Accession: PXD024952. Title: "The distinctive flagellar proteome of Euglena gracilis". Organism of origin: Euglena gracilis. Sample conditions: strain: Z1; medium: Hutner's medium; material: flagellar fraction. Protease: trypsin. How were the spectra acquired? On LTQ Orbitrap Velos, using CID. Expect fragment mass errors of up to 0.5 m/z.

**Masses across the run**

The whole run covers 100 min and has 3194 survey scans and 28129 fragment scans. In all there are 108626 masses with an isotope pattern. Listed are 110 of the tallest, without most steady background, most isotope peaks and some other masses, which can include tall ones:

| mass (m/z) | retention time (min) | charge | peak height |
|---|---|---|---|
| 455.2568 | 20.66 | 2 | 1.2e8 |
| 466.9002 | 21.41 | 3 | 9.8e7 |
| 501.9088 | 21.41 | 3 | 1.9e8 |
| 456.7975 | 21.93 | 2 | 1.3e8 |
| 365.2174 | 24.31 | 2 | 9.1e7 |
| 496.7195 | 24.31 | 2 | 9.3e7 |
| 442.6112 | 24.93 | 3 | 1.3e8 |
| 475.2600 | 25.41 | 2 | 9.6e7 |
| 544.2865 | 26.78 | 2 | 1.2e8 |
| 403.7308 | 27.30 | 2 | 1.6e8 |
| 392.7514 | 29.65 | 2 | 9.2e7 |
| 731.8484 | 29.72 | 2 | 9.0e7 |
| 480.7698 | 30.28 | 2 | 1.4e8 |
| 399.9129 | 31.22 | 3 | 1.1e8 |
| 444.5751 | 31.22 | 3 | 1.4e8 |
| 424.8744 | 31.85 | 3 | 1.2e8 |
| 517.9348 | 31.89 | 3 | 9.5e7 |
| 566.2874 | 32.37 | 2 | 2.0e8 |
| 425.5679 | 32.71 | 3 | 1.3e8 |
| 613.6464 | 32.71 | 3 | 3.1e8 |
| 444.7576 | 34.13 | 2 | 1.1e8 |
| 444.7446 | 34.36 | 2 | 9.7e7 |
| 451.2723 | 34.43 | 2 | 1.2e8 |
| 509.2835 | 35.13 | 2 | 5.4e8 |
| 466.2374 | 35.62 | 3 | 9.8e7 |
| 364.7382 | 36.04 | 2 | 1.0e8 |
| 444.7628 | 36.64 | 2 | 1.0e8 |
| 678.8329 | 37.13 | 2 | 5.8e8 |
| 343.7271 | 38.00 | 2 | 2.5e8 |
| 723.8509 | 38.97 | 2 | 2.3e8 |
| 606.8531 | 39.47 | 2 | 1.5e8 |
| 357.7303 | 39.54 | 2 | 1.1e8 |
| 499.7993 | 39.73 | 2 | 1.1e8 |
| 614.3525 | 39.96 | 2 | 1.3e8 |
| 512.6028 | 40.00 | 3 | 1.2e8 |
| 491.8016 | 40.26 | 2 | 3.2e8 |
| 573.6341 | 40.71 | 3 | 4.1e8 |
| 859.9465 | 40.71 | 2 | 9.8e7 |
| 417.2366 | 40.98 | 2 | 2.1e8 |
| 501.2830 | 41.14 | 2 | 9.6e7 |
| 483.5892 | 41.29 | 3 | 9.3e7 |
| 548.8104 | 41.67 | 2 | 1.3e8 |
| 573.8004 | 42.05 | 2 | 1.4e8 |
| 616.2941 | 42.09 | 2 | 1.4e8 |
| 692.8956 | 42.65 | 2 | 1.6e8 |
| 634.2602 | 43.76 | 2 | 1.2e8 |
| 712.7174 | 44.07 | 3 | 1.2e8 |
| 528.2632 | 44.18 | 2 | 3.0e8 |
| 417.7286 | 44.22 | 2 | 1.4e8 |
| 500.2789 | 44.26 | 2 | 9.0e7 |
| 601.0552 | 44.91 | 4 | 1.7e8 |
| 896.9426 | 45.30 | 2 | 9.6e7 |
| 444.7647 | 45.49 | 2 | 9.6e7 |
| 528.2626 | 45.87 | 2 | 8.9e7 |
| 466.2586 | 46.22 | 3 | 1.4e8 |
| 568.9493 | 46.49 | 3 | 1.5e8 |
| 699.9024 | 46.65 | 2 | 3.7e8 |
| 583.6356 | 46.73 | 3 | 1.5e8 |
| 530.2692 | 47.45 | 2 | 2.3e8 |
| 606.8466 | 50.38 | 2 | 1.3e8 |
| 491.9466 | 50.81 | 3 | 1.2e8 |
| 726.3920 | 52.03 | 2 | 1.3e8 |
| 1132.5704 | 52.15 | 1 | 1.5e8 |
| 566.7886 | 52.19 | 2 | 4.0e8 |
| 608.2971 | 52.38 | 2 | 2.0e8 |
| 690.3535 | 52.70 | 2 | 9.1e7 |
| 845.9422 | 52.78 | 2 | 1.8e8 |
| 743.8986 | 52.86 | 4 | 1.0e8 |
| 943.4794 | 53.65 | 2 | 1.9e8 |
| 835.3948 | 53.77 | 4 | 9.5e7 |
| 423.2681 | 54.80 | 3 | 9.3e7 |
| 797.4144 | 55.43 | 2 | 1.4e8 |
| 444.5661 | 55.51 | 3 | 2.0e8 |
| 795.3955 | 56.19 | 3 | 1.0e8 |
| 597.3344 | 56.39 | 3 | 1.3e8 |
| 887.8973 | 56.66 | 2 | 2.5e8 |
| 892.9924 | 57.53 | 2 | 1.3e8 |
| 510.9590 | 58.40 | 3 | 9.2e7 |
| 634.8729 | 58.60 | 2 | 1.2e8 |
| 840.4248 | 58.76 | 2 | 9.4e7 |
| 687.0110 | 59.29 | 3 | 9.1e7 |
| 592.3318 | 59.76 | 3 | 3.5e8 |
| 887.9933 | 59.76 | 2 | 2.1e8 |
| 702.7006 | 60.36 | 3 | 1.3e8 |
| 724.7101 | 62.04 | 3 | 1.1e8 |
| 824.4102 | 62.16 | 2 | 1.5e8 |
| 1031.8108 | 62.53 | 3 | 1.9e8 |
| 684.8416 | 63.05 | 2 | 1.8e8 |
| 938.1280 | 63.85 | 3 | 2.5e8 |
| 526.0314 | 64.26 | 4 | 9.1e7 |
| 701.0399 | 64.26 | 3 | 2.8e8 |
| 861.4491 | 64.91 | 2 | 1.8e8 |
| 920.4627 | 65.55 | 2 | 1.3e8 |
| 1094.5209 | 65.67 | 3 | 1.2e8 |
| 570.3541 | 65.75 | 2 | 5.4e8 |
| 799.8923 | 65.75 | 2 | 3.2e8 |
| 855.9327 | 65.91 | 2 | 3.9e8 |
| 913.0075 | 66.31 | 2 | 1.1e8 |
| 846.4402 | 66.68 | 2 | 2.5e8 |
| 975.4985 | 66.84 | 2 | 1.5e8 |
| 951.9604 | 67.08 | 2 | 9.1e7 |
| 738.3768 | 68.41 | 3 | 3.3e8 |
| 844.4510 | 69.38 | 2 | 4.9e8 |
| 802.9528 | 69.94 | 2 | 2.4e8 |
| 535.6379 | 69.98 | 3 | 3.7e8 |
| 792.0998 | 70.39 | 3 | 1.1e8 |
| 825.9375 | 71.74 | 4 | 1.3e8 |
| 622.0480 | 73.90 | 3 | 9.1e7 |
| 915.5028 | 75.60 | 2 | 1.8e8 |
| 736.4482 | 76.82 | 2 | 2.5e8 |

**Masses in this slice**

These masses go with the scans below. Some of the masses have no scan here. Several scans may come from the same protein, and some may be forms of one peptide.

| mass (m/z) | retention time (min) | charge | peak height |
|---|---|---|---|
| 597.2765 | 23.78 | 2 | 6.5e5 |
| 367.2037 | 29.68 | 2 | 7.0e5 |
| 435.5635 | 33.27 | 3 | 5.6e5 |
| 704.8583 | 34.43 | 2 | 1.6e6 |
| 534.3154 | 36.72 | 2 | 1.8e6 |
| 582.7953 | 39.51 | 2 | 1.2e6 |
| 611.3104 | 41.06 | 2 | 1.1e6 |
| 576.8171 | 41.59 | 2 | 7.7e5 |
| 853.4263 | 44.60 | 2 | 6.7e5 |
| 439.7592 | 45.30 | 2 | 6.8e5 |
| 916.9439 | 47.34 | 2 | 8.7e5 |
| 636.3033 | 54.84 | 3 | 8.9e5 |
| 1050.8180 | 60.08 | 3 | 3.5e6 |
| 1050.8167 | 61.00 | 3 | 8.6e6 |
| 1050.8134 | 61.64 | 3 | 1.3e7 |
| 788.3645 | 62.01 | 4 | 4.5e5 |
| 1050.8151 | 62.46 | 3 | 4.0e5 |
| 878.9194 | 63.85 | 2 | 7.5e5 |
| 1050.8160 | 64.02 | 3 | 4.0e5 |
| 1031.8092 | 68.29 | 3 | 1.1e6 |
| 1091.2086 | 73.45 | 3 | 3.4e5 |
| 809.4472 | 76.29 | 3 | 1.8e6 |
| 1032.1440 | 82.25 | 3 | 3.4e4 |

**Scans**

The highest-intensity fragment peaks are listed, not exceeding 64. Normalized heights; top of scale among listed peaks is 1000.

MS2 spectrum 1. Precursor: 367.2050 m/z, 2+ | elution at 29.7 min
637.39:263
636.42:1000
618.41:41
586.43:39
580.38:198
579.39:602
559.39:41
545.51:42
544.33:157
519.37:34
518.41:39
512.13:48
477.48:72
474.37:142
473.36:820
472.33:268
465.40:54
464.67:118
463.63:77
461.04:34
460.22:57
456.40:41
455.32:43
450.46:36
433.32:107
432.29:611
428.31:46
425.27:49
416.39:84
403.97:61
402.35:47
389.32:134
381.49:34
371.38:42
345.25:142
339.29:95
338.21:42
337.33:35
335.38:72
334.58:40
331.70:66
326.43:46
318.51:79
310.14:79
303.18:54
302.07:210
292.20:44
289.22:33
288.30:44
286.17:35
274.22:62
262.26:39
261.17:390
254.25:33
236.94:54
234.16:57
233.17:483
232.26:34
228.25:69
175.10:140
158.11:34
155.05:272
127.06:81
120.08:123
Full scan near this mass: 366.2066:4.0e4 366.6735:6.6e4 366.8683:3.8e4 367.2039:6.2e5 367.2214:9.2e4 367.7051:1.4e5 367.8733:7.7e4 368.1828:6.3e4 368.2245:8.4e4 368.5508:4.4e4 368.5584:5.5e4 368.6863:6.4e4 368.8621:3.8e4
Labelled peaks:
y1 +R: 175.10
y2 +I: 288.30
y3 +G: 345.25
y4 +S: 432.29
y5 +F: 579.39
y6 +G: 636.42
b2 +PG: 155.05
b3 +F: 302.07
b4 +S: 389.32
b6 +GI: 559.39
y1-NH3: 158.11
y6-H2O: 618.41
b5-H2O: 428.31
a2: 127.06
a3: 274.22
F immonium: 120.08
y4 M+1: 433.32
y5 M+1: 580.38
y6 M+1: 637.39
Best hit: PGFSGIR (confidence 99%)
From: 60S ribosomal protein L18a (A0A7L5NT23, Euglena gracilis)

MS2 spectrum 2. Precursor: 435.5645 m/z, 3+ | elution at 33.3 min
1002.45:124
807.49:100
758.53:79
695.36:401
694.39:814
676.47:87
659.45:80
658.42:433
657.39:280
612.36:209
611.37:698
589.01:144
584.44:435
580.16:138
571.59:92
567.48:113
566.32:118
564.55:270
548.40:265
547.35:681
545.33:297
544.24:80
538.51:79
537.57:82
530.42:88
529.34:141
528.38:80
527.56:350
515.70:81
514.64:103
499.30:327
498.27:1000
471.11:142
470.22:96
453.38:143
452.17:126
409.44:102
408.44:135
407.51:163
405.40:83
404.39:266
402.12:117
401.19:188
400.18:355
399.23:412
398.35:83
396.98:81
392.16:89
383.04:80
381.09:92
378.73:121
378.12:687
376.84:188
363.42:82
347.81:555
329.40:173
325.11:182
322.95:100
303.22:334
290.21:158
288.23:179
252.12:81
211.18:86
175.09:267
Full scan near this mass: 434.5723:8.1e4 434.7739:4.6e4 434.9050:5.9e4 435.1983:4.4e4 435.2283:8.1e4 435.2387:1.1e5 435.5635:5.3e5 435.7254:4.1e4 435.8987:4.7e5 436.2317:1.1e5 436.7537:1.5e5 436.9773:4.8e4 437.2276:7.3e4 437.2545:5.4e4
Labelled peaks:
y2 +RK: 303.22
y4 +ED: 547.35
y5 +F: 694.39
y5^2: 347.81
y6 +I: 807.49
y6^2: 404.39
y8^2 +FV: 527.56
y9^2 +N: 584.44
b2 +HN: 252.12
b3 +F: 399.23
b4 +V: 498.27
b5 +I: 611.37
b6 +F: 758.53
b8 +ED: 1002.45
b9^2 +R: 580.16
y4-H2O: 529.34
b4 M+1: 499.30
y4 M+1: 548.40
b5 M+1: 612.36
y5 M+1: 695.36
Best hit: HNFVIFEDRK (confidence 99%)
From: Uridine 5'-monophosphate synthase (OPRT-OMPDC, Q5H7T3, Euglena gracilis)

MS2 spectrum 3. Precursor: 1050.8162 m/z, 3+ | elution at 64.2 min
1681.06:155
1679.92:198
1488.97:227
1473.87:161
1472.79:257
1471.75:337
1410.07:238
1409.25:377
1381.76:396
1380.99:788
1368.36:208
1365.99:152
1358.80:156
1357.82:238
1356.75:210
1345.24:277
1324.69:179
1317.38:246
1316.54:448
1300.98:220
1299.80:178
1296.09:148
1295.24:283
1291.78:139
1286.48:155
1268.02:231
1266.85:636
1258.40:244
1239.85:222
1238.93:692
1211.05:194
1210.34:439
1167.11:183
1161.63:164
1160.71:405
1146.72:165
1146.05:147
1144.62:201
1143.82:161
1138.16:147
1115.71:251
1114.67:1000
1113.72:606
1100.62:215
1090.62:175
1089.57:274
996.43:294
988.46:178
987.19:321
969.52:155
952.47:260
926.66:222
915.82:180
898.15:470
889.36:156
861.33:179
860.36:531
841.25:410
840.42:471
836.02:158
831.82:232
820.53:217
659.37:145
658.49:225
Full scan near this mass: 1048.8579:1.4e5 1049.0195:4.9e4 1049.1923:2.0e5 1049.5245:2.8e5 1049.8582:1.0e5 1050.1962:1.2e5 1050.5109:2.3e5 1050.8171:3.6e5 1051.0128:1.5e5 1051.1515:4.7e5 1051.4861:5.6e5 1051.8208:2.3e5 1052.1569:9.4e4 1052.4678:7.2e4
Labelled peaks: none
Best hit: no confident match

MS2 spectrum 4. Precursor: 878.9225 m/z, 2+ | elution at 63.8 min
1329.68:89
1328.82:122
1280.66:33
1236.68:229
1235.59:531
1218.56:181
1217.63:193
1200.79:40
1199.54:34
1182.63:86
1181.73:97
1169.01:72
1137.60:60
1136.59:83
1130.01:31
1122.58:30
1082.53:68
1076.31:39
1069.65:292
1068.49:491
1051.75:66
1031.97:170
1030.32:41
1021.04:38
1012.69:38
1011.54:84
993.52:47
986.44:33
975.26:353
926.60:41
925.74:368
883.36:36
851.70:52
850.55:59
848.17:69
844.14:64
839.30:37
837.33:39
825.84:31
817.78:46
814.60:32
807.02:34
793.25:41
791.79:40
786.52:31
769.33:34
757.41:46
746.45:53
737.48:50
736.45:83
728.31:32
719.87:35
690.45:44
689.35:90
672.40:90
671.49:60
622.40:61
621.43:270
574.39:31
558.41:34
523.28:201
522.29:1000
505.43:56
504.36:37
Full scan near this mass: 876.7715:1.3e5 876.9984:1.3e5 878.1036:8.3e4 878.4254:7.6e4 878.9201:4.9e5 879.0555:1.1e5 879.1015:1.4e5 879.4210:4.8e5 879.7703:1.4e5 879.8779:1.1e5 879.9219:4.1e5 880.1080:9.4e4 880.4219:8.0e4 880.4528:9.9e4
Labelled peaks:
y4: 522.29
y5 +V: 621.43
y6 +D: 736.45
y7 +F: 883.36
y8 +Q: 1011.54
y9 +G: 1068.49
y10 +L: 1181.73
y11 +F: 1328.82
y13^2 +GQ: 757.41
y15^2 +DA: 850.55
b7: 689.35
b8 +G: 746.45
b11 +QFD: 1136.59
b12 +V: 1235.59
y4-H2O: 504.36
b6-H2O: 558.41
b7-H2O: 671.49
b7-NH3: 672.40
b8-H2O: 728.31
b12-H2O: 1217.63
y4 M+1: 523.28
y5 M+1: 622.40
b7 M+1: 690.45
y6 M+1: 737.48
y8 M+1: 1012.69
y9 M+1: 1069.65
b11 M+1: 1137.60
y10 M+1: 1182.63
b12 M+1: 1236.68
y11 M+1: 1329.68
Best hit: GDAGQFLGQFDVPSYR (confidence 99%)
From: Oxygen-evolving enhancer protein 1, chloroplastic (PSBO, P46483, Euglena gracilis)

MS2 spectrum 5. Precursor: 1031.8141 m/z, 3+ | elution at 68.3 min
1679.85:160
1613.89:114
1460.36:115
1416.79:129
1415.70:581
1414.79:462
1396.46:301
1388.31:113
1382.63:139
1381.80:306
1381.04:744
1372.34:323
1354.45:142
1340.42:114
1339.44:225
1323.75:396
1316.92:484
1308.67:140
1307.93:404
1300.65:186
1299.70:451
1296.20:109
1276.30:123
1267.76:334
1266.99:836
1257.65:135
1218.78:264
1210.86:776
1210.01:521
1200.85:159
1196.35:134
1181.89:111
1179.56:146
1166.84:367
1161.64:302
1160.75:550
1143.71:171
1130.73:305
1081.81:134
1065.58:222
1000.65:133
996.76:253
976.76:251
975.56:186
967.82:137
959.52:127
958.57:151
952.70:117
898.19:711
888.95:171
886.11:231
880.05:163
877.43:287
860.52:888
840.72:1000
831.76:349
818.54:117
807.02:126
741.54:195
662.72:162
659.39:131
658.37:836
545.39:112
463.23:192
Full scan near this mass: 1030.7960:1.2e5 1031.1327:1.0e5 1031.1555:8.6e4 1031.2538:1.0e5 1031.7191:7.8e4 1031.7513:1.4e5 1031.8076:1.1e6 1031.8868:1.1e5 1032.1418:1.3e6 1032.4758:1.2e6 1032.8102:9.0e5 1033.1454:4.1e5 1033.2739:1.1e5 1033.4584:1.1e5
Labelled peaks:
y4: 545.39
y5 +L: 658.37
y7 +SD: 860.52
y8 +D: 975.56
y10 +QG: 1160.75
y11 +Y: 1323.75
y11^2: 662.72
y13^2 +GT: 741.54
y15 +PT: 1679.85
y15^2: 840.72
y16^2 +D: 898.19
y21^2: 1166.84
y22^2 +S: 1210.01
y23^2 +I: 1266.99
y25^2 +EV: 1381.04
b3 +FWE: 463.23
b7: 877.43
b11: 1299.70
b12 +D: 1414.79
b14^2 +PT: 807.02
b16^2 +GT: 886.11
b22^2: 1218.78
b24^2 +LQ: 1339.44
b26^2 +LE: 1460.36
y16-H2O^2: 888.95
y23-H2O^2: 1257.65
y8-NH3 or b17-H2O^2: 958.57
b17^2 or y18-NH3^2: 967.82
b9 or y10-NH3: 1143.71
y5 M+1: 659.39
y10 M+1: 1161.64
b11 M+1: 1300.65
Best hit: FWEVISDEHGVDPTGTYQGDSDLQLER (confidence 99%)
From: Tubulin beta chain (Q9AQV5, Euglena gracilis)

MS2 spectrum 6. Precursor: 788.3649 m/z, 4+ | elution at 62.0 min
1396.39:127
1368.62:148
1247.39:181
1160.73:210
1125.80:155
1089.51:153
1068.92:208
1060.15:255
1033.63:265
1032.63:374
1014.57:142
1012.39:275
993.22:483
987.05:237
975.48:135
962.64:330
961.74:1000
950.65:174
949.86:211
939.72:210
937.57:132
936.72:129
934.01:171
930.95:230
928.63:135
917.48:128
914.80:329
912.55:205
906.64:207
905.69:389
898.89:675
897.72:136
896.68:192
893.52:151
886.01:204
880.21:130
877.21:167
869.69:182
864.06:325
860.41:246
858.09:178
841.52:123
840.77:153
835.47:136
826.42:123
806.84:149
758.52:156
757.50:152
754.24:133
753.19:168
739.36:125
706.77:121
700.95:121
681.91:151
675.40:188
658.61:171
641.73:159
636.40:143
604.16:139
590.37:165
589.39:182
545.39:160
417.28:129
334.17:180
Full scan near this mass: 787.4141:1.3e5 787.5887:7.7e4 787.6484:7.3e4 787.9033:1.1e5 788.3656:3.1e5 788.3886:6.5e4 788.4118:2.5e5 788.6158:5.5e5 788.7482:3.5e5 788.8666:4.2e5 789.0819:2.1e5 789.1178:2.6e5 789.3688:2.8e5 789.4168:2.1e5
Labelled peaks:
y3 +LER: 417.28
y4 +Q: 545.39
y5 +L: 658.61
y7 +SD: 860.41
y8 +D: 975.48
y9 +G: 1032.63
y10 +Q: 1160.73
y15^2: 840.77
b2 +FW: 334.17
b5 +EVI: 675.40
b14^2: 835.47
b16^2 +GT: 914.80
b18^2 +YQ: 1060.15
b22^2: 1247.39
y9-H2O: 1014.57
b16-H2O^2: 905.69
b17-H2O^2: 987.05
y22^3 or b14-H2O^2: 826.42
b15^2 or y23^3: 864.06
y9 M+1: 1033.63
Best hit: FWEVISDEH(+57.02)GVDPTGTYQGDSDLQLER (confidence 20%); else FWEVISD(+57.02)EHGVDPTGTYQGDSDLQLER (confidence 20%); else FWEVISDE(+57.02)HGVDPTGTYQGDSDLQLER (confidence 15%); else FWEVISDEHGVD(+57.02)PTGTYQGDSDLQLER (confidence 10%)
Same sequence; the site is what is uncertain.
From: Tubulin beta chain (Q9AQV5, Euglena gracilis), if the peptide is right

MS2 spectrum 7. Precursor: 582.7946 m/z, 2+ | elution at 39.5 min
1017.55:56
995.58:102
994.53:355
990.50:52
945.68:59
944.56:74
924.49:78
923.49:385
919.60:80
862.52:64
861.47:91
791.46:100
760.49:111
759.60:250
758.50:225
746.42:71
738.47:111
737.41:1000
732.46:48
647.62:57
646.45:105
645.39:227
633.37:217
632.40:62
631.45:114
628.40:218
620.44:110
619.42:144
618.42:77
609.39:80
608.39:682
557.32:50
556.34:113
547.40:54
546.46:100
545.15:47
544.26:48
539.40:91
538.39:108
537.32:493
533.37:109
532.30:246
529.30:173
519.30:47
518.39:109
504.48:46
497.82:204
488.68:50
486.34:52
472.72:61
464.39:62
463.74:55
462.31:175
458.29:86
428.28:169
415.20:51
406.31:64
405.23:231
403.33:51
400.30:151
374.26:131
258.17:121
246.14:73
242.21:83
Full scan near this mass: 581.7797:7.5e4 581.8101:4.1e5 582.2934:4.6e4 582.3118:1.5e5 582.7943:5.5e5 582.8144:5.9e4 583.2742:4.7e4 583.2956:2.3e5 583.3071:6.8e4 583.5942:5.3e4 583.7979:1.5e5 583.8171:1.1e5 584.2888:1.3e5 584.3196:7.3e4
Labelled peaks:
y2 +AR: 246.14
y3 +Q: 374.26
y4 +Y: 537.32
y5 +A: 608.39
y6 +E: 737.41
y7 +W: 923.49
y7^2: 462.31
y8 +A: 994.53
y8^2: 497.82
b3 +VAA: 242.21
b4 +W: 428.28
b5 +E: 557.32
b6 +A: 628.40
b7 +Y: 791.46
b8 +Q: 919.60
b9 +A: 990.50
a4: 400.30
a5: 529.30
y4 M+1: 538.39
y5 M+1: 609.39
y6 M+1: 738.47
y7 M+1: 924.49
y8 M+1: 995.58
Best hit: VAAWEAYQAR (confidence 99%)
From: Uridine 5'-monophosphate synthase (OPRT-OMPDC, Q5H7T3, Euglena gracilis)

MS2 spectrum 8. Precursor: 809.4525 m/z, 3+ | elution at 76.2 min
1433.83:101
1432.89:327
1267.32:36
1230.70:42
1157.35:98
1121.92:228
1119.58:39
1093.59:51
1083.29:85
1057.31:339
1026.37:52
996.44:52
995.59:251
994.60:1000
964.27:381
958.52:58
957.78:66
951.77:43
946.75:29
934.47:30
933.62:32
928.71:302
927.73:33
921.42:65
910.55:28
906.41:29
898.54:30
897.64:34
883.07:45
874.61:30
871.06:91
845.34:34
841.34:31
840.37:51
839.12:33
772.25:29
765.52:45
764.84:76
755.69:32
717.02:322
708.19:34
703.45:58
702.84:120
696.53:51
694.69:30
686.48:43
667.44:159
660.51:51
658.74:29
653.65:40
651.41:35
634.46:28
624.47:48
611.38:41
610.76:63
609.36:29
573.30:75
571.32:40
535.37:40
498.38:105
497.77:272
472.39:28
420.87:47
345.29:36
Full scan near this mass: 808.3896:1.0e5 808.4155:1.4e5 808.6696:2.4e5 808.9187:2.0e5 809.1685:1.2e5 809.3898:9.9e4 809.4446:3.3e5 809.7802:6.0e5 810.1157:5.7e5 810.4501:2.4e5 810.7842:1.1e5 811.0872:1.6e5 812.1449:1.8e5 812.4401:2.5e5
Labelled peaks:
y3 +GLR: 345.29
y5 +ID: 573.30
y8 +PGI: 840.37
y9 +G: 897.64
y10 +P: 994.60
y10^2: 497.77
y11 +V: 1093.59
y18^2: 928.71
y19^2 +A: 964.27
y20^2 +W: 1057.31
y21^2 +E: 1121.92
y22^2 +A: 1157.35
b5: 571.32
b10: 1083.29
b11^2 +H: 610.76
b12^2 +L: 667.44
b13 +V: 1432.89
b13^2: 717.02
b18^2: 927.73
b17^2 or y17^2: 871.06
y8 M+1: 841.34
y10 M+1: 995.59
b13 M+1: 1433.83
Best hit: IAEWADIVNAHLVPGPGIIDGLR (confidence 99%)
From: Uridine 5'-monophosphate synthase (OPRT-OMPDC, Q5H7T3, Euglena gracilis)

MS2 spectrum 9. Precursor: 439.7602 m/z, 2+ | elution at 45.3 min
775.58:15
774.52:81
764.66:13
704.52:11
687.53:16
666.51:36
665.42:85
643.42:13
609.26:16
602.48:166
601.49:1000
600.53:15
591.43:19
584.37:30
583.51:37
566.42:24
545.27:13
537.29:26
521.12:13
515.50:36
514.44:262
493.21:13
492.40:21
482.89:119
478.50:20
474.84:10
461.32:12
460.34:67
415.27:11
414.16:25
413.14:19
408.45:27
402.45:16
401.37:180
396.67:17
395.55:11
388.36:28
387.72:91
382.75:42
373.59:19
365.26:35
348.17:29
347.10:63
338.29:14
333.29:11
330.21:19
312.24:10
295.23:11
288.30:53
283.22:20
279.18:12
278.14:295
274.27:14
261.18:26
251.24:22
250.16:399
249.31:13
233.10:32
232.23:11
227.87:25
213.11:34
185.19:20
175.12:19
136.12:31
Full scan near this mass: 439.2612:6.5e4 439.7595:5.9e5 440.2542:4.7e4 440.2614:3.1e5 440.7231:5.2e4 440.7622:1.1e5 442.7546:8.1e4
Labelled peaks:
y2 +LR: 288.30
y3 +L: 401.37
y4 +I: 514.44
y5 +S: 601.49
b2 +NY: 278.14
b3 +S: 365.26
y5-H2O: 583.51
b2-NH3: 261.18
b4-H2O: 460.34
a2: 250.16
Y immonium: 136.12
y3 M+1: 402.45
y4 M+1: 515.50
y5 M+1: 602.48
Best hit: NYSILLR (confidence 99%)
From: 60S ribosomal protein L18a (A0A7L5NT23, Euglena gracilis)

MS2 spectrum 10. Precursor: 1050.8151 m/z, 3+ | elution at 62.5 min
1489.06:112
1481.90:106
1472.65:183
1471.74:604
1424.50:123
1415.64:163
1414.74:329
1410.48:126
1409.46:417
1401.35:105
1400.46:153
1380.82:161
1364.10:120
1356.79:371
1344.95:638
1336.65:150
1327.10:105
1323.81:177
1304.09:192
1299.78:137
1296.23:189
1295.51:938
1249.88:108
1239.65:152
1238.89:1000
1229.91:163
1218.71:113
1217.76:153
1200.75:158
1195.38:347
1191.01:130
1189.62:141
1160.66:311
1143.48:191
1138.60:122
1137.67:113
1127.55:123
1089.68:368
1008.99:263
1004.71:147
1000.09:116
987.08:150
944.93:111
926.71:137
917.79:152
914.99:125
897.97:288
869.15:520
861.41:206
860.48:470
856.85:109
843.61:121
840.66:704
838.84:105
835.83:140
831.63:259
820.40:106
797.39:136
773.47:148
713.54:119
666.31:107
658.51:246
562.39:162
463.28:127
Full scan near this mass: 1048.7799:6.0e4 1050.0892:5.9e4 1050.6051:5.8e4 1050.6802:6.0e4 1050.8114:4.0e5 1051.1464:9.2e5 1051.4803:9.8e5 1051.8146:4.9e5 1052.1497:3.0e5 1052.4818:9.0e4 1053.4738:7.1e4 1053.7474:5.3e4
Relative to scan 5, this peptide measures about 57.00 Da heavier. Shared peaks include scan 5's b3, b11, b12, y5 and y7. Moved by the same mass, divided by the ion's charge: that scan's b14^2 to 835.83 (b15^2 here), b26^2 to 1489.06, y10 to 1217.76, y11 to 1380.82, y15^2 to 869.15.
Labelled peaks:
y5: 658.51
y6 +D: 773.47
y7 +S: 860.48
y9 +GD(+57.02): 1089.68
y10 +Q: 1217.76
y11 +Y: 1380.82
y12 +T: 1481.90
y15^2 +PTG: 869.15
y16^2 +D: 926.71
y18^2 +GV: 1004.71
y21^2 +DEH: 1195.38
y21^3: 797.39
y22^2 +S: 1238.89
y23^2 +I: 1295.51
y24^2 +V: 1344.95
y25^2 +E: 1409.46
b3 +FWE: 463.28
b4 +V: 562.39
b9: 1143.48
b11 +GV: 1299.78
b12 +D: 1414.74
b15^2 +PTG: 835.83
b21^2: 1189.62
b25^2: 1424.50
b26^2 +E: 1489.06
y14^2 or y22-H2O^3: 820.40
y7 M+1: 861.41
y10 M+1: 1218.71
b12 M+1: 1415.64
Best hit: FWEVISDEHGVDPTGTYQGD(+57.02)SDLQLER (confidence 60%); else FWEVISDEH(+57.02)GVDPTGTYQGDSDLQLER (confidence 5%)
Same sequence; the site is what is uncertain.
From: Tubulin beta chain (Q9AQV5, Euglena gracilis), if the peptide is right

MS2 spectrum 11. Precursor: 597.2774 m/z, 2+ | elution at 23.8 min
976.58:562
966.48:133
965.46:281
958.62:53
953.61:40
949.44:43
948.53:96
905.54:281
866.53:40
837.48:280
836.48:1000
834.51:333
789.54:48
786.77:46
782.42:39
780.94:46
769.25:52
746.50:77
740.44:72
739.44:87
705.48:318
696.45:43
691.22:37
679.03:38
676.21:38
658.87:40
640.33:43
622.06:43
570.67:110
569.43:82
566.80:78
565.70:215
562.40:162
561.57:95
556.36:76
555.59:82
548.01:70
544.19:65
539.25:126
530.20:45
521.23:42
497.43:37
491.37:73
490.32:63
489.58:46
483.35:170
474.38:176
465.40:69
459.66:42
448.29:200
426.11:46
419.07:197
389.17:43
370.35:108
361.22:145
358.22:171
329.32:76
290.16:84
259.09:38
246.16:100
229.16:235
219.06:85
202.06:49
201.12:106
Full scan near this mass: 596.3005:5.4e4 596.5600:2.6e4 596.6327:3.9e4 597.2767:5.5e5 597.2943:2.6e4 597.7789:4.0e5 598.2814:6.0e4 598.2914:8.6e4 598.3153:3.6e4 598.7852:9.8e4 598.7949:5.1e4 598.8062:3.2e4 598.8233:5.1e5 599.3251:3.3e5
Labelled peaks: none
Best hit: no peptide assigned

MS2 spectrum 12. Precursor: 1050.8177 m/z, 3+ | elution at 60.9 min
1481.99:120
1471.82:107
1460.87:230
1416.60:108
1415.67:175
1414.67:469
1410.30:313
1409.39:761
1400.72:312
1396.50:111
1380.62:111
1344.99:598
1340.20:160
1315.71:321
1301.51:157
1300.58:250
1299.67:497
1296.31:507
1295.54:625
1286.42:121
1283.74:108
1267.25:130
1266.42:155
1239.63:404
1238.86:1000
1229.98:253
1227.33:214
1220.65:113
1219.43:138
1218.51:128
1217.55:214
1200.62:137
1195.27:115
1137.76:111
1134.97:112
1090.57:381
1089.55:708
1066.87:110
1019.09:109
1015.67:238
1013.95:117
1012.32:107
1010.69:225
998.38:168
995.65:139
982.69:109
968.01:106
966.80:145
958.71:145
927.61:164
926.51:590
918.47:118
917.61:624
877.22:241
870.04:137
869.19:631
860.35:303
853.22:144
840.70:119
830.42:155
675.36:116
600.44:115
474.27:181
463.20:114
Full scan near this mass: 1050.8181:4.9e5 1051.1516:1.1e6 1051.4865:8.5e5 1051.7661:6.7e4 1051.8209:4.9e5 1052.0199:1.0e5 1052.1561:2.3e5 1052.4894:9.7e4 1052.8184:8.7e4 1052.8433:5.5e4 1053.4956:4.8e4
Against scan 5, the neutral mass is about 57.01 Da heavier. Shared peaks include that scan's b3, b11 and b12. Moved by the same mass, divided by the ion's charge: scan 5's y7 to 917.61, y10 to 1217.55, y11 to 1380.62, y15^2 to 869.19, y16^2 to 926.51.
Labelled peaks:
y3 +LE(+57.02)R: 474.27
y6 +DLQ: 830.42
y7 +S: 917.61
y9 +GD: 1089.55
y10 +Q: 1217.55
y11 +Y: 1380.62
y15^2: 869.19
y16^2 +D: 926.51
y20^2: 1137.76
y21^2 +D: 1195.27
y22^2 +S: 1238.86
y23^2 +I: 1295.54
y24^2 +V: 1344.99
y25^2 +E: 1409.39
b3 +FWE: 463.20
b5 +VI: 675.36
b11: 1299.67
b12 +D: 1414.67
b17-H2O^2: 958.71
b10 or y10-NH3: 1200.62
y7 M+1: 918.47
y9 M+1: 1090.57
b11 M+1: 1300.58
b12 M+1: 1415.67
Best hit: FWEVISDEHGVDPTGTYQGDSDLQLE(+57.02)R (confidence 65%); else FWEVISDEHGVDPTGTYQGDSD(+57.02)LQLER (confidence 5%)
Same sequence; the site is what is uncertain.
From: Tubulin beta chain (Q9AQV5, Euglena gracilis), if the peptide is right

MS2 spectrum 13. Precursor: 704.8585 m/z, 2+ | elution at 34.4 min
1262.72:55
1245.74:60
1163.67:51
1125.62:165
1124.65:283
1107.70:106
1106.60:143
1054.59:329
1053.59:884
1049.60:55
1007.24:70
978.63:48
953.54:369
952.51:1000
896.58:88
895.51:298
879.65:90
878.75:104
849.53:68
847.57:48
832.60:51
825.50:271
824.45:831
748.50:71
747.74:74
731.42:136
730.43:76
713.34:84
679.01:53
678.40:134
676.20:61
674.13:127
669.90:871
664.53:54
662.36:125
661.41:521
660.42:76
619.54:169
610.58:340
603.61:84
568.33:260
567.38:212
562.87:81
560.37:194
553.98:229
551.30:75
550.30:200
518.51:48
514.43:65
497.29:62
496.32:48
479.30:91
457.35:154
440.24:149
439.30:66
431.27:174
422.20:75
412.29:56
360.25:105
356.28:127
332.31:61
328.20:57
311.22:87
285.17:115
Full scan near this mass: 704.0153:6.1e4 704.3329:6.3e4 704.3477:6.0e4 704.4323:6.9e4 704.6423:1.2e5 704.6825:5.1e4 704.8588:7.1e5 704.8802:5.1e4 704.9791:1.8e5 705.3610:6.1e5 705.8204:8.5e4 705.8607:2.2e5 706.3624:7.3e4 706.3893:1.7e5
Labelled peaks:
y3 +NVK: 360.25
y4 +A: 431.27
y5 +E: 560.37
y6 +T: 661.41
y7 +Y: 824.45
y8 +A: 895.51
y9 +G: 952.51
y10 +T: 1053.59
y11 +A: 1124.65
y11^2: 562.87
y12^2 +L: 619.54
b3 +GNL: 285.17
b4 +A: 356.28
b5 +T: 457.35
b6 +G: 514.43
b9 +AYT: 849.53
b10 +E: 978.63
b11 +A: 1049.60
b12 +N: 1163.67
b13 +V: 1262.72
y11-H2O: 1106.60
y11-H2O^2: 553.98
y12-H2O^2: 610.58
b5-H2O: 439.30
b5-NH3: 440.24
b6-H2O: 496.32
b6-NH3: 497.29
b7-H2O: 567.38
b7-NH3: 568.33
b8-H2O: 730.43
b8-NH3: 731.42
b13-NH3: 1245.74
a4: 328.20
y6 M+1: 662.36
y7 M+1: 825.50
y8 M+1: 896.58
y9 M+1: 953.54
y10 M+1: 1054.59
y11-H2O M+1: 1107.70
y11 M+1: 1125.62
Best hit: GNLATGAYTEANVK (confidence 99%)
From: Uridine 5'-monophosphate synthase (OPRT-OMPDC, Q5H7T3, Euglena gracilis)

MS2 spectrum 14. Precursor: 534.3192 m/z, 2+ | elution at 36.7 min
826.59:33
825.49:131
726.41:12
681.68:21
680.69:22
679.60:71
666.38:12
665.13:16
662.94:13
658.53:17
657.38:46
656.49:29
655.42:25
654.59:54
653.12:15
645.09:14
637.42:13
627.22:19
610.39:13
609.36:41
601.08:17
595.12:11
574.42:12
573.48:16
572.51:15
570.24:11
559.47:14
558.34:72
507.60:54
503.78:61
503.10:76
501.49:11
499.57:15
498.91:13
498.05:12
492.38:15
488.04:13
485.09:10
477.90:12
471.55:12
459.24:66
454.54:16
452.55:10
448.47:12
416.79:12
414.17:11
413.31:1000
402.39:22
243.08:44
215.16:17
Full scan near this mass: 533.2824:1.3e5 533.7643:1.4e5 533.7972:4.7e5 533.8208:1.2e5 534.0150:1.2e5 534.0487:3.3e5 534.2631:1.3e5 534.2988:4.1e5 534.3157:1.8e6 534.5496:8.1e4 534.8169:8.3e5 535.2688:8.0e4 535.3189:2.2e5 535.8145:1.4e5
Labelled peaks:
y3 +QVR: 402.39
y4 +G: 459.24
y5 +V: 558.34
y6 +V: 657.38
y8 +PA: 825.49
y8^2: 413.31
b2 +LE: 243.08
b6: 609.36
y5 M+1: 559.47
b6 M+1: 610.39
y6 M+1: 658.53
y8 M+1: 826.59
Best hit: LEPAVVGQVR (confidence 90%)
From: Uridine 5'-monophosphate synthase (OPRT-OMPDC, Q5H7T3, Euglena gracilis)

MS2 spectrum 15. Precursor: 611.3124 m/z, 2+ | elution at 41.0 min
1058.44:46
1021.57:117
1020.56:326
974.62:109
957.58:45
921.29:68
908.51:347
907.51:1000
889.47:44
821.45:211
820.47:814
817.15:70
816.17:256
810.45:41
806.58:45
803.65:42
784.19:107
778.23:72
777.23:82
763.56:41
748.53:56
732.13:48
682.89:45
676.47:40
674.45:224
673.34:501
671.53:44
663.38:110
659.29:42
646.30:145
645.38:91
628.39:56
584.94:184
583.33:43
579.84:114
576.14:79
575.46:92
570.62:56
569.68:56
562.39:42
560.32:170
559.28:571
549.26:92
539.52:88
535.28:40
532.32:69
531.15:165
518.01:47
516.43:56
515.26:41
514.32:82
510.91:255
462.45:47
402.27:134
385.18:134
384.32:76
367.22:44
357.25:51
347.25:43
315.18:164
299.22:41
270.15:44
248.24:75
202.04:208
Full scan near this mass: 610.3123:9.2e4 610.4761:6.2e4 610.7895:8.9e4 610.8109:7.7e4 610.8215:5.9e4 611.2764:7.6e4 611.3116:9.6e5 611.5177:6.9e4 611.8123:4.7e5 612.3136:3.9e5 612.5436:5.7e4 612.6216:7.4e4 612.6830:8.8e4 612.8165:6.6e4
Labelled peaks:
y2 +TK: 248.24
y3 +V: 347.25
y5 +PD: 559.28
y6 +N: 673.34
y7 +F: 820.47
y8 +S: 907.51
y9 +L: 1020.56
y9^2: 510.91
b2 +SN: 202.04
b3 +L: 315.18
b4 +S: 402.27
b5 +F: 549.26
b6 +N: 663.38
b9 +PDV: 974.62
y8-H2O: 889.47
b4-H2O: 384.32
b4-NH3: 385.18
b6-H2O: 645.38
b6-NH3: 646.30
b10-NH3: 1058.44
y5 M+1: 560.32
y6 M+1: 674.45
y7 M+1: 821.45
y8 M+1: 908.51
y9 M+1: 1021.57
Best hit: SNLSFNPDVTK (confidence 99%)
From: Uridine 5'-monophosphate synthase (OPRT-OMPDC, Q5H7T3, Euglena gracilis)

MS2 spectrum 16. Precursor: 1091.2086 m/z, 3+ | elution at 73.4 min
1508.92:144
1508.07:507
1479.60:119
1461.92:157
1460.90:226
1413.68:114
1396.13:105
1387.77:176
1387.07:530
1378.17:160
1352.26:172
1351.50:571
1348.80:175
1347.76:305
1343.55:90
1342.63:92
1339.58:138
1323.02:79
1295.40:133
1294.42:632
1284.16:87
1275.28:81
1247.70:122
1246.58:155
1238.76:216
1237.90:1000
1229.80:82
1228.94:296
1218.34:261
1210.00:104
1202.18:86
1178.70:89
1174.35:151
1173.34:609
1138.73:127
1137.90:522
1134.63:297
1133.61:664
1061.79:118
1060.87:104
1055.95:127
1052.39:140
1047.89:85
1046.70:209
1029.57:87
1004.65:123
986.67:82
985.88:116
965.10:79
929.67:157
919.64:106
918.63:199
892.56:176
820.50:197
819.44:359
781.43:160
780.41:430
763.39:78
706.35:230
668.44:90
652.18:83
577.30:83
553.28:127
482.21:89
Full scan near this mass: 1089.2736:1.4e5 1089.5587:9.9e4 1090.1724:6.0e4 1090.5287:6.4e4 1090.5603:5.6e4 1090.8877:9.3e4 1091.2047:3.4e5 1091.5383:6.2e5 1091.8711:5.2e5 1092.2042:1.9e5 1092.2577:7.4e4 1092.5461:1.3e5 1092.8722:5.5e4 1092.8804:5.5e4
Labelled peaks:
y4: 577.30
y5 +E: 706.35
y6 +L: 819.44
y7 +V: 918.63
y8 +Q: 1046.70
y9 +S: 1133.61
y10 +L: 1246.58
y11 +T: 1347.76
y12 +L: 1460.90
y15^2 +HSV: 892.56
y17^2 +SV: 985.88
y20^2 +SGC(+57.02): 1137.90
y21^2 +A: 1173.34
y22^2 +E: 1237.90
y23^2 +I: 1294.42
y24^2 +N: 1351.50
y25^2 +A: 1387.07
y27^2 +GQ: 1479.60
y28^2 +G: 1508.07
y8-NH3: 1029.57
b5-H2O: 482.21
b6-H2O: 553.28
b20-H2O^2: 1004.65
b24-H2O^2: 1218.34
b8-H2O or y13^2: 780.41
y6 M+1: 820.50
y7 M+1: 919.64
y8 M+1: 1047.89
y9 M+1: 1134.63
y10 M+1: 1247.70
y11 M+1: 1348.80
y12 M+1: 1461.92
Best hit: EQGGQANIEASGC(+57.02)SVHSVLTLSQVLEC(+57.02)LER (confidence 90%)
From: Uridine 5'-monophosphate synthase (OPRT-OMPDC, Q5H7T3, Euglena gracilis)

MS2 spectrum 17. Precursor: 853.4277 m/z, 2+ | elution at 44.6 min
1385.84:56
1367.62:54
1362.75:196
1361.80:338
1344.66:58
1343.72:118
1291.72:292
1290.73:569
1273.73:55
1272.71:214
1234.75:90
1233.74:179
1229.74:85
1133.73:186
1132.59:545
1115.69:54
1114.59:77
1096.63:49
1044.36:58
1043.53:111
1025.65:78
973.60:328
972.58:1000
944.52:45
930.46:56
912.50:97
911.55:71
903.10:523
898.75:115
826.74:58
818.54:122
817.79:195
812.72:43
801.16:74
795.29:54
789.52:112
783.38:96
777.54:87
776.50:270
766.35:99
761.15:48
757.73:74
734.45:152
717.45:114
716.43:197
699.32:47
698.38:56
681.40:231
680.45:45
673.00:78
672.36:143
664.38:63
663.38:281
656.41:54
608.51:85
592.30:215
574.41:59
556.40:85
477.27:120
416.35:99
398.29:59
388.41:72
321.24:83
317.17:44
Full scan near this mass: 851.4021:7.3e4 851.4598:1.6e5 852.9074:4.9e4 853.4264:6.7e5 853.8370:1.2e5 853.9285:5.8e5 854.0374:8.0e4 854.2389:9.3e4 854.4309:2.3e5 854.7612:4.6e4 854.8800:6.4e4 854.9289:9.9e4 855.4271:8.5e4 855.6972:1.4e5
Labelled peaks:
y3 +SSK: 321.24
y5 +GV: 477.27
y6 +D: 592.30
y7 +A: 663.38
y8 +L: 776.50
y10 +PV: 972.58
y11 +C(+57.02): 1132.59
y12 +T: 1233.74
y13 +G: 1290.73
y14 +A: 1361.80
y14^2: 681.40
b5: 416.35
b8 +GTC(+57.02): 734.45
b10 +PV: 930.46
b11 +L: 1043.53
b13 +AD: 1229.74
b15 +GV: 1385.84
y12-H2O^2: 608.51
y13-H2O: 1272.71
y14-H2O: 1343.72
y14-H2O^2: 672.36
b5-H2O: 398.29
b7-H2O: 556.40
b8-H2O: 716.43
b10-H2O: 912.50
b11-H2O: 1025.65
b12-H2O: 1096.63
b15-H2O: 1367.62
a4: 317.17
a5: 388.41
y7 M+1: 664.38
b8-H2O M+1: 717.45
y8 M+1: 777.54
y10 M+1: 973.60
b11 M+1: 1044.36
y11 M+1: 1133.73
y12 M+1: 1234.75
y13 M+1: 1291.72
y14 M+1: 1362.75
Best hit: SSGIAGTC(+57.02)PVLADGVSSK (confidence 99%)
From: Oxygen-evolving enhancer protein 1, chloroplastic (PSBO, P46483, Euglena gracilis)

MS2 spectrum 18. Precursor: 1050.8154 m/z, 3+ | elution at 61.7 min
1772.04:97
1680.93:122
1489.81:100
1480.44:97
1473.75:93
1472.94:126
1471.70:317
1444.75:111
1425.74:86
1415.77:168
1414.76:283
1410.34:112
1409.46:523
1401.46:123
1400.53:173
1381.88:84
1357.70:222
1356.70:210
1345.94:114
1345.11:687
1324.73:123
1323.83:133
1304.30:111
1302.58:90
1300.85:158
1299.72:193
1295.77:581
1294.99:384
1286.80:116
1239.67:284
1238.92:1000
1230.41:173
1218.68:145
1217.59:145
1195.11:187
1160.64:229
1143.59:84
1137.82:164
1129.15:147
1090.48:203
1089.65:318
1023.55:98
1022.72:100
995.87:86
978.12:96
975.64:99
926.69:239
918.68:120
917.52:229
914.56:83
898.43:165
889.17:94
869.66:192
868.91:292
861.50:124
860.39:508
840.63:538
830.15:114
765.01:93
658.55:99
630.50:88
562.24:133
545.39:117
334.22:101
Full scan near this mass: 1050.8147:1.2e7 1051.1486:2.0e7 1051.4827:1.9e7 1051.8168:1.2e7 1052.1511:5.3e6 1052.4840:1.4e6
Labelled peaks:
y4: 545.39
y5 +L: 658.55
y7 +SD: 860.39
y8 +D: 975.64
y10 +QG: 1160.64
y11 +Y: 1323.83
y15^2: 840.63
y16^2 +D(+57.02): 926.69
y20^2: 1137.82
y21^2 +D: 1195.11
y22^2 +S: 1238.92
y24^2 +VI: 1345.11
y25^2 +E: 1409.46
b2 +FW: 334.22
b4 +EV: 562.24
b9: 1143.59
b11 +GV: 1299.72
b12 +D(+57.02): 1471.70
b16^2: 914.56
y16-H2O^2: 917.52
y23^2 or b23-H2O^2: 1294.99
y7 M+1: 861.50
b11 M+1: 1300.85
y11 M+1: 1324.73
Best hit: FWEVISDEHGVD(+57.02)PTGTYQGDSDLQLER (confidence 30%); else FWEVISDEH(+57.02)GVDPTGTYQGDSDLQLER (confidence 15%); else FWEVISDE(+57.02)HGVDPTGTYQGDSDLQLER (confidence 10%); else FWEVISD(+57.02)EHGVDPTGTYQGDSDLQLER (confidence 5%)
Same sequence; the site is what is uncertain.
From: Tubulin beta chain (Q9AQV5, Euglena gracilis), if the peptide is right

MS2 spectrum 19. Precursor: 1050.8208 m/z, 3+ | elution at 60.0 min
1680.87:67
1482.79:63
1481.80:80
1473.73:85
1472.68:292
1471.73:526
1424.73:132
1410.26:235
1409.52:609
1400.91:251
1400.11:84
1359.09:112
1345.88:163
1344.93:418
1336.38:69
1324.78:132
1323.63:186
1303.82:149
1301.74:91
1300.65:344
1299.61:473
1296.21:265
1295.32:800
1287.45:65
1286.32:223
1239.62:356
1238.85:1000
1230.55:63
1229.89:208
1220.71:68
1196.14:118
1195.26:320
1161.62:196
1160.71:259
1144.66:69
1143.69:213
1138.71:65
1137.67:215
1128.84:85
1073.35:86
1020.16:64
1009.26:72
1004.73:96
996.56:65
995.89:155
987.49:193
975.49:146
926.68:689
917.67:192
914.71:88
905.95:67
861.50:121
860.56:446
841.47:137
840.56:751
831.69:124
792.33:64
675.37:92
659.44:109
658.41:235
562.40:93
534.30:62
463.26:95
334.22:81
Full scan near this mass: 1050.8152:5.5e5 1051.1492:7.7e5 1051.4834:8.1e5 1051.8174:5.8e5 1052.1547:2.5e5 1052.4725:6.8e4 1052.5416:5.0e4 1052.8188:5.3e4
Against scan 5, the neutral mass is about 57.02 Da heavier. Recurring here: scan 5's b3, b11, y5, y7, y8, y10, y11 and y15^2. Moved by the same mass, divided by the ion's charge: that scan's b12 to 1471.73, b16^2 to 914.71, y16^2 to 926.68, y21^2 to 1195.26, y22^2 to 1238.85.
Labelled peaks:
y5: 658.41
y7 +SD: 860.56
y8 +D: 975.49
y10 +QG: 1160.71
y11 +Y: 1323.63
y12 +T: 1424.73
y13 +G: 1481.80
y14^2 +T: 792.33
y15^2 +P: 840.56
y16^2 +D(+57.02): 926.68
y18^2 +GV: 1004.73
y19^2 +H: 1073.35
y21^2 +DE: 1195.26
y22^2 +S: 1238.85
y23^2 +I: 1295.32
y24^2 +V: 1344.93
y25^2 +E: 1409.52
b2 +FW: 334.22
b3 +E: 463.26
b4 +V: 562.40
b5 +I: 675.37
b9: 1143.69
b11 +GV: 1299.61
b12 +D(+57.02): 1471.73
b16^2: 914.71
b23^2: 1303.82
y15-H2O^2: 831.69
y16-H2O^2: 917.67
y20-H2O^2: 1128.84
y23-H2O^2: 1286.32
a4: 534.30
y5 M+1: 659.44
y7 M+1: 861.50
b9 M+1: 1144.66
y10 M+1: 1161.62
b11 M+1: 1300.65
y11 M+1: 1324.78
b12 M+1: 1472.68
y13 M+1: 1482.79
Best hit: FWEVISDEHGVD(+57.02)PTGTYQGDSDLQLER (confidence 80%); else FWEVISDEH(+57.02)GVDPTGTYQGDSDLQLER (confidence 5%)
Same sequence; the site is what is uncertain.
From: Tubulin beta chain (Q9AQV5, Euglena gracilis)

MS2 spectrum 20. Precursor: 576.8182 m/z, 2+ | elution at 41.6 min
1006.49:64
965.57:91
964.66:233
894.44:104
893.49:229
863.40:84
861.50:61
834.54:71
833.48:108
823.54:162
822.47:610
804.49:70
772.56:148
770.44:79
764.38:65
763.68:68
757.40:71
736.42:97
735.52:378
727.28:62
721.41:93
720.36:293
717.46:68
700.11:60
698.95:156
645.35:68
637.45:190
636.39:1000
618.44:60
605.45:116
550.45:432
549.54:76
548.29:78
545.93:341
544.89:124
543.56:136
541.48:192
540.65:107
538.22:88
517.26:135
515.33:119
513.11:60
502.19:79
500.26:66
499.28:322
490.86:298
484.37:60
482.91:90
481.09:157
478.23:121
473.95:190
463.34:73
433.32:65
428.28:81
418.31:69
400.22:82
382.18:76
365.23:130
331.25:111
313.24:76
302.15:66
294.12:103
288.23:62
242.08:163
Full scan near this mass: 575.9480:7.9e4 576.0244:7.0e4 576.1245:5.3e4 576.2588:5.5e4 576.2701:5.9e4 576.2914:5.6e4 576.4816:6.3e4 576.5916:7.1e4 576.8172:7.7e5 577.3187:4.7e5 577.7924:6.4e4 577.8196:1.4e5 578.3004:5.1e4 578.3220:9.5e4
Labelled peaks:
y2 +FK: 294.12
y3 +A: 365.23
y4 +I: 478.23
y6 +GT: 636.39
y7 +V: 735.52
y8 +S: 822.47
y9 +A: 893.49
y10 +A: 964.66
y10^2: 482.91
b4: 331.25
b5 +S: 418.31
b6 +V: 517.26
b11: 1006.49
y6-H2O: 618.44
y7-H2O: 717.46
y8-H2O: 804.49
b3-H2O: 242.08
b4-H2O: 313.24
b5-H2O: 400.22
b6-H2O: 499.28
b9-H2O: 770.44
y6 M+1: 637.45
y7 M+1: 736.42
y8 M+1: 823.54
y9 M+1: 894.44
y10 M+1: 965.57
Best hit: STAASVGTIAFK (confidence 99%)
From: Oxygen-evolving enhancer protein 1, chloroplastic (PSBO, P46483, Euglena gracilis)

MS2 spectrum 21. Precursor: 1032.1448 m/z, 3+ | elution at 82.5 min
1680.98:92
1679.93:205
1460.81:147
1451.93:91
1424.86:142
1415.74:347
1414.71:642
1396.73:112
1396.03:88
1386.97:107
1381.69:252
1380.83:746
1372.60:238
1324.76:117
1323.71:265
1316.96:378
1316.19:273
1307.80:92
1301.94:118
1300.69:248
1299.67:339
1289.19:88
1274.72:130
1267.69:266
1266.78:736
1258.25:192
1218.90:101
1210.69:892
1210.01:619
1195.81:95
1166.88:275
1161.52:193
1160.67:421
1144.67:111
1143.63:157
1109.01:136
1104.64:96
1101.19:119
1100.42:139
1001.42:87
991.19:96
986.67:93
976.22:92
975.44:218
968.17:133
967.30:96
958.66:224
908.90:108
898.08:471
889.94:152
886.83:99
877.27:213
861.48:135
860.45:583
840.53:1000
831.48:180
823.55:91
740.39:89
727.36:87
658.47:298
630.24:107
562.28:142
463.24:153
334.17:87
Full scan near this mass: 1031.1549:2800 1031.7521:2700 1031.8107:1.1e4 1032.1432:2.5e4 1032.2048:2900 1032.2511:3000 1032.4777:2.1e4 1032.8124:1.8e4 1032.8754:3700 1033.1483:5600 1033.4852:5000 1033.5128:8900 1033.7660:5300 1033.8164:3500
Labelled peaks:
y5: 658.47
y7 +SD: 860.45
y8 +D: 975.44
y10 +QG: 1160.67
y11 +Y: 1323.71
y12 +T: 1424.86
y15 +PTG: 1679.93
y15^2: 840.53
y16^2 +D: 898.08
y21^2: 1166.88
y22^2 +S: 1210.01
y23^2 +I: 1266.78
y24^2 +V: 1316.19
y25^2 +E: 1380.83
b2 +FW: 334.17
b3 +E: 463.24
b4 +V: 562.28
b11: 1299.67
b12 +D: 1414.71
b22^2: 1218.90
b25^2 +LQL: 1396.03
y15-H2O^2: 831.48
b12-H2O: 1396.73
b17-H2O^2 or y8-NH3: 958.66
b9 or y10-NH3: 1143.63
y7 M+1: 861.48
y10 M+1: 1161.52
b11 M+1: 1300.69
y11 M+1: 1324.76
b12 M+1: 1415.74
y15 M+1: 1680.98
Best hit: FWEVISDEHGVDPTGTYQGDSDLQLER via the M+1 peak (confidence 90%)
From: Tubulin beta chain (Q9AQV5, Euglena gracilis)

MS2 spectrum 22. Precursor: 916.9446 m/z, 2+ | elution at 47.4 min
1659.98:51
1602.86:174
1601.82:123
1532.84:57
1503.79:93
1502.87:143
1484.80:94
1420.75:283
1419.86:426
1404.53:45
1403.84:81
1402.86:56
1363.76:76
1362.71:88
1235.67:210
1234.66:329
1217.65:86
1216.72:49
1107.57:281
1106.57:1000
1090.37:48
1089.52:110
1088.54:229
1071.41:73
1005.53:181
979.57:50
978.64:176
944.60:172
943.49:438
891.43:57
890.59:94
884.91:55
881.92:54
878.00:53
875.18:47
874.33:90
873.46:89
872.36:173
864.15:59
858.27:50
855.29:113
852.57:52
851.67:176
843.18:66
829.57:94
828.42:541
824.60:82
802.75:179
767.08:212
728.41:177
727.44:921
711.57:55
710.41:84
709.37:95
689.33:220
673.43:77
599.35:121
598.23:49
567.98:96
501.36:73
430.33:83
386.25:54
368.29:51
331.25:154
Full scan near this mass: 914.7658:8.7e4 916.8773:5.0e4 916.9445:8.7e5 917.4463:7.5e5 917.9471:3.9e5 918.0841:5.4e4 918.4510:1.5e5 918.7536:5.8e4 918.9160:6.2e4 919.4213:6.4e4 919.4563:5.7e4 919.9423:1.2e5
Labelled peaks:
y3 +VGR: 331.25
y4 +V: 430.33
y5 +A: 501.36
y8 +TPE: 828.42
y9 +D: 943.49
y10 +Y: 1106.57
y11 +Q: 1234.66
y12 +Q: 1362.71
y13 +G: 1419.86
y14 +L: 1532.84
y14^2: 767.08
y15^2 +A: 802.75
b7: 599.35
b9 +QY: 890.59
b10 +D: 1005.53
b15: 1502.87
b16 +V: 1601.82
y11-H2O: 1216.72
y11-NH3: 1217.65
y13-NH3: 1402.86
b8-H2O: 709.37
b9-H2O: 872.36
b11-H2O: 1088.54
b15-H2O: 1484.80
a5: 386.25
y7 or b8: 727.44
y8 M+1: 829.57
b9 M+1: 891.43
y9 M+1: 944.60
y10 M+1: 1107.57
y11 M+1: 1235.67
y12 M+1: 1363.76
y13 M+1: 1420.75
b15 M+1: 1503.79
Best hit: GGDALGQQYDTPEAVVGR (confidence 99%)
From: Uridine 5'-monophosphate synthase (OPRT-OMPDC, Q5H7T3, Euglena gracilis)

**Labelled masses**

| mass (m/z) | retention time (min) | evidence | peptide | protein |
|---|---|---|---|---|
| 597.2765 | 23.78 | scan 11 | not assigned | - |
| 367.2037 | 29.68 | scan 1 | PGFSGIR | 60S ribosomal protein L18a (A0A7L5NT23) |
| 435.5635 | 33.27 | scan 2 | HNFVIFEDRK | OPRT-OMPDC |
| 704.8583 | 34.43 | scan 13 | GNLATGAYTEANVK | OPRT-OMPDC |
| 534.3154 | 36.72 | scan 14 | LEPAVVGQVR | OPRT-OMPDC |
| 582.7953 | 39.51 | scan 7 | VAAWEAYQAR | OPRT-OMPDC |
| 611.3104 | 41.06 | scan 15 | SNLSFNPDVTK | OPRT-OMPDC |
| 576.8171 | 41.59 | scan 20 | STAASVGTIAFK | PSBO |
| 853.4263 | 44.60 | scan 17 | SSGIAGTC(+57.02)PVLADGVSSK | PSBO |
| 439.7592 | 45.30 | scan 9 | NYSILLR | 60S ribosomal protein L18a (A0A7L5NT23) |
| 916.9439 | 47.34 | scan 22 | GGDALGQQYDTPEAVVGR | OPRT-OMPDC |
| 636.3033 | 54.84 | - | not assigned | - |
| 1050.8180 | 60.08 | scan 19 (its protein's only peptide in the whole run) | FWEVISDEHGVD(+57.02)PTGTYQGDSDLQLER (site uncertain) | Tubulin beta chain (Q9AQV5) (rests on one peptide) |
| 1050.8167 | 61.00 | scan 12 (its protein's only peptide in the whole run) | FWEVISDEHGVDPTGTYQGDSDLQLE(+57.02)R (uncertain) | Tubulin beta chain (Q9AQV5), if the peptide is right (rests on one peptide) |
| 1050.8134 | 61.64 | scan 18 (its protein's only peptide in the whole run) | FWEVISDEHGVD(+57.02)PTGTYQGDSDLQLER (only a guess) | Tubulin beta chain (Q9AQV5), if the peptide is right (rests on one peptide) |
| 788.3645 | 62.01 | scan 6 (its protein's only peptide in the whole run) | FWEVISDEH(+57.02)GVDPTGTYQGDSDLQLER (only a guess) | Tubulin beta chain (Q9AQV5), if the peptide is right (rests on one peptide) |
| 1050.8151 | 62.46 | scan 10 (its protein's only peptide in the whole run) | FWEVISDEHGVDPTGTYQGD(+57.02)SDLQLER (uncertain) | Tubulin beta chain (Q9AQV5), if the peptide is right (rests on one peptide) |
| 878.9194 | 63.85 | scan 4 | GDAGQFLGQFDVPSYR | PSBO |
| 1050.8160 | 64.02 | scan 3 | not assigned | - |
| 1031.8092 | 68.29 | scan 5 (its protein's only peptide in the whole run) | FWEVISDEHGVDPTGTYQGDSDLQLER | Tubulin beta chain (Q9AQV5) (rests on one peptide) |
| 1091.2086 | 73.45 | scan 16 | EQGGQANIEASGC(+57.02)SVHSVLTLSQVLEC(+57.02)LER | OPRT-OMPDC |
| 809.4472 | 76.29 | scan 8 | IAEWADIVNAHLVPGPGIIDGLR | OPRT-OMPDC |
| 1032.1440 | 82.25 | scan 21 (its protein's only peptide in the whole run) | FWEVISDEHGVDPTGTYQGDSDLQLER via the M+1 peak | Tubulin beta chain (Q9AQV5) (rests on one peptide) |

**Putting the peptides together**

- Scans 1 and 9: 2 peptides of 60S ribosomal protein L18a (A0A7L5NT23, Euglena gracilis). These scans cover residues 2-8 and 77-83 of its 182 residues.
- Scans 2, 7, 8, 13, 14, 15, 16 and 22: 8 peptides of Uridine 5'-monophosphate synthase (OPRT-OMPDC, Q5H7T3, Euglena gracilis). These scans cover residues 149-178, 182-191, 241-251, 294-303, 322-344, 366-379, 416-433 and 460-469 of its 474 residues.
- Scans 4, 17 and 20: 3 peptides of Oxygen-evolving enhancer protein 1, chloroplastic (PSBO, P46483, Euglena gracilis). These scans cover residues 111-128, 227-242 and 280-291 of its 338 residues.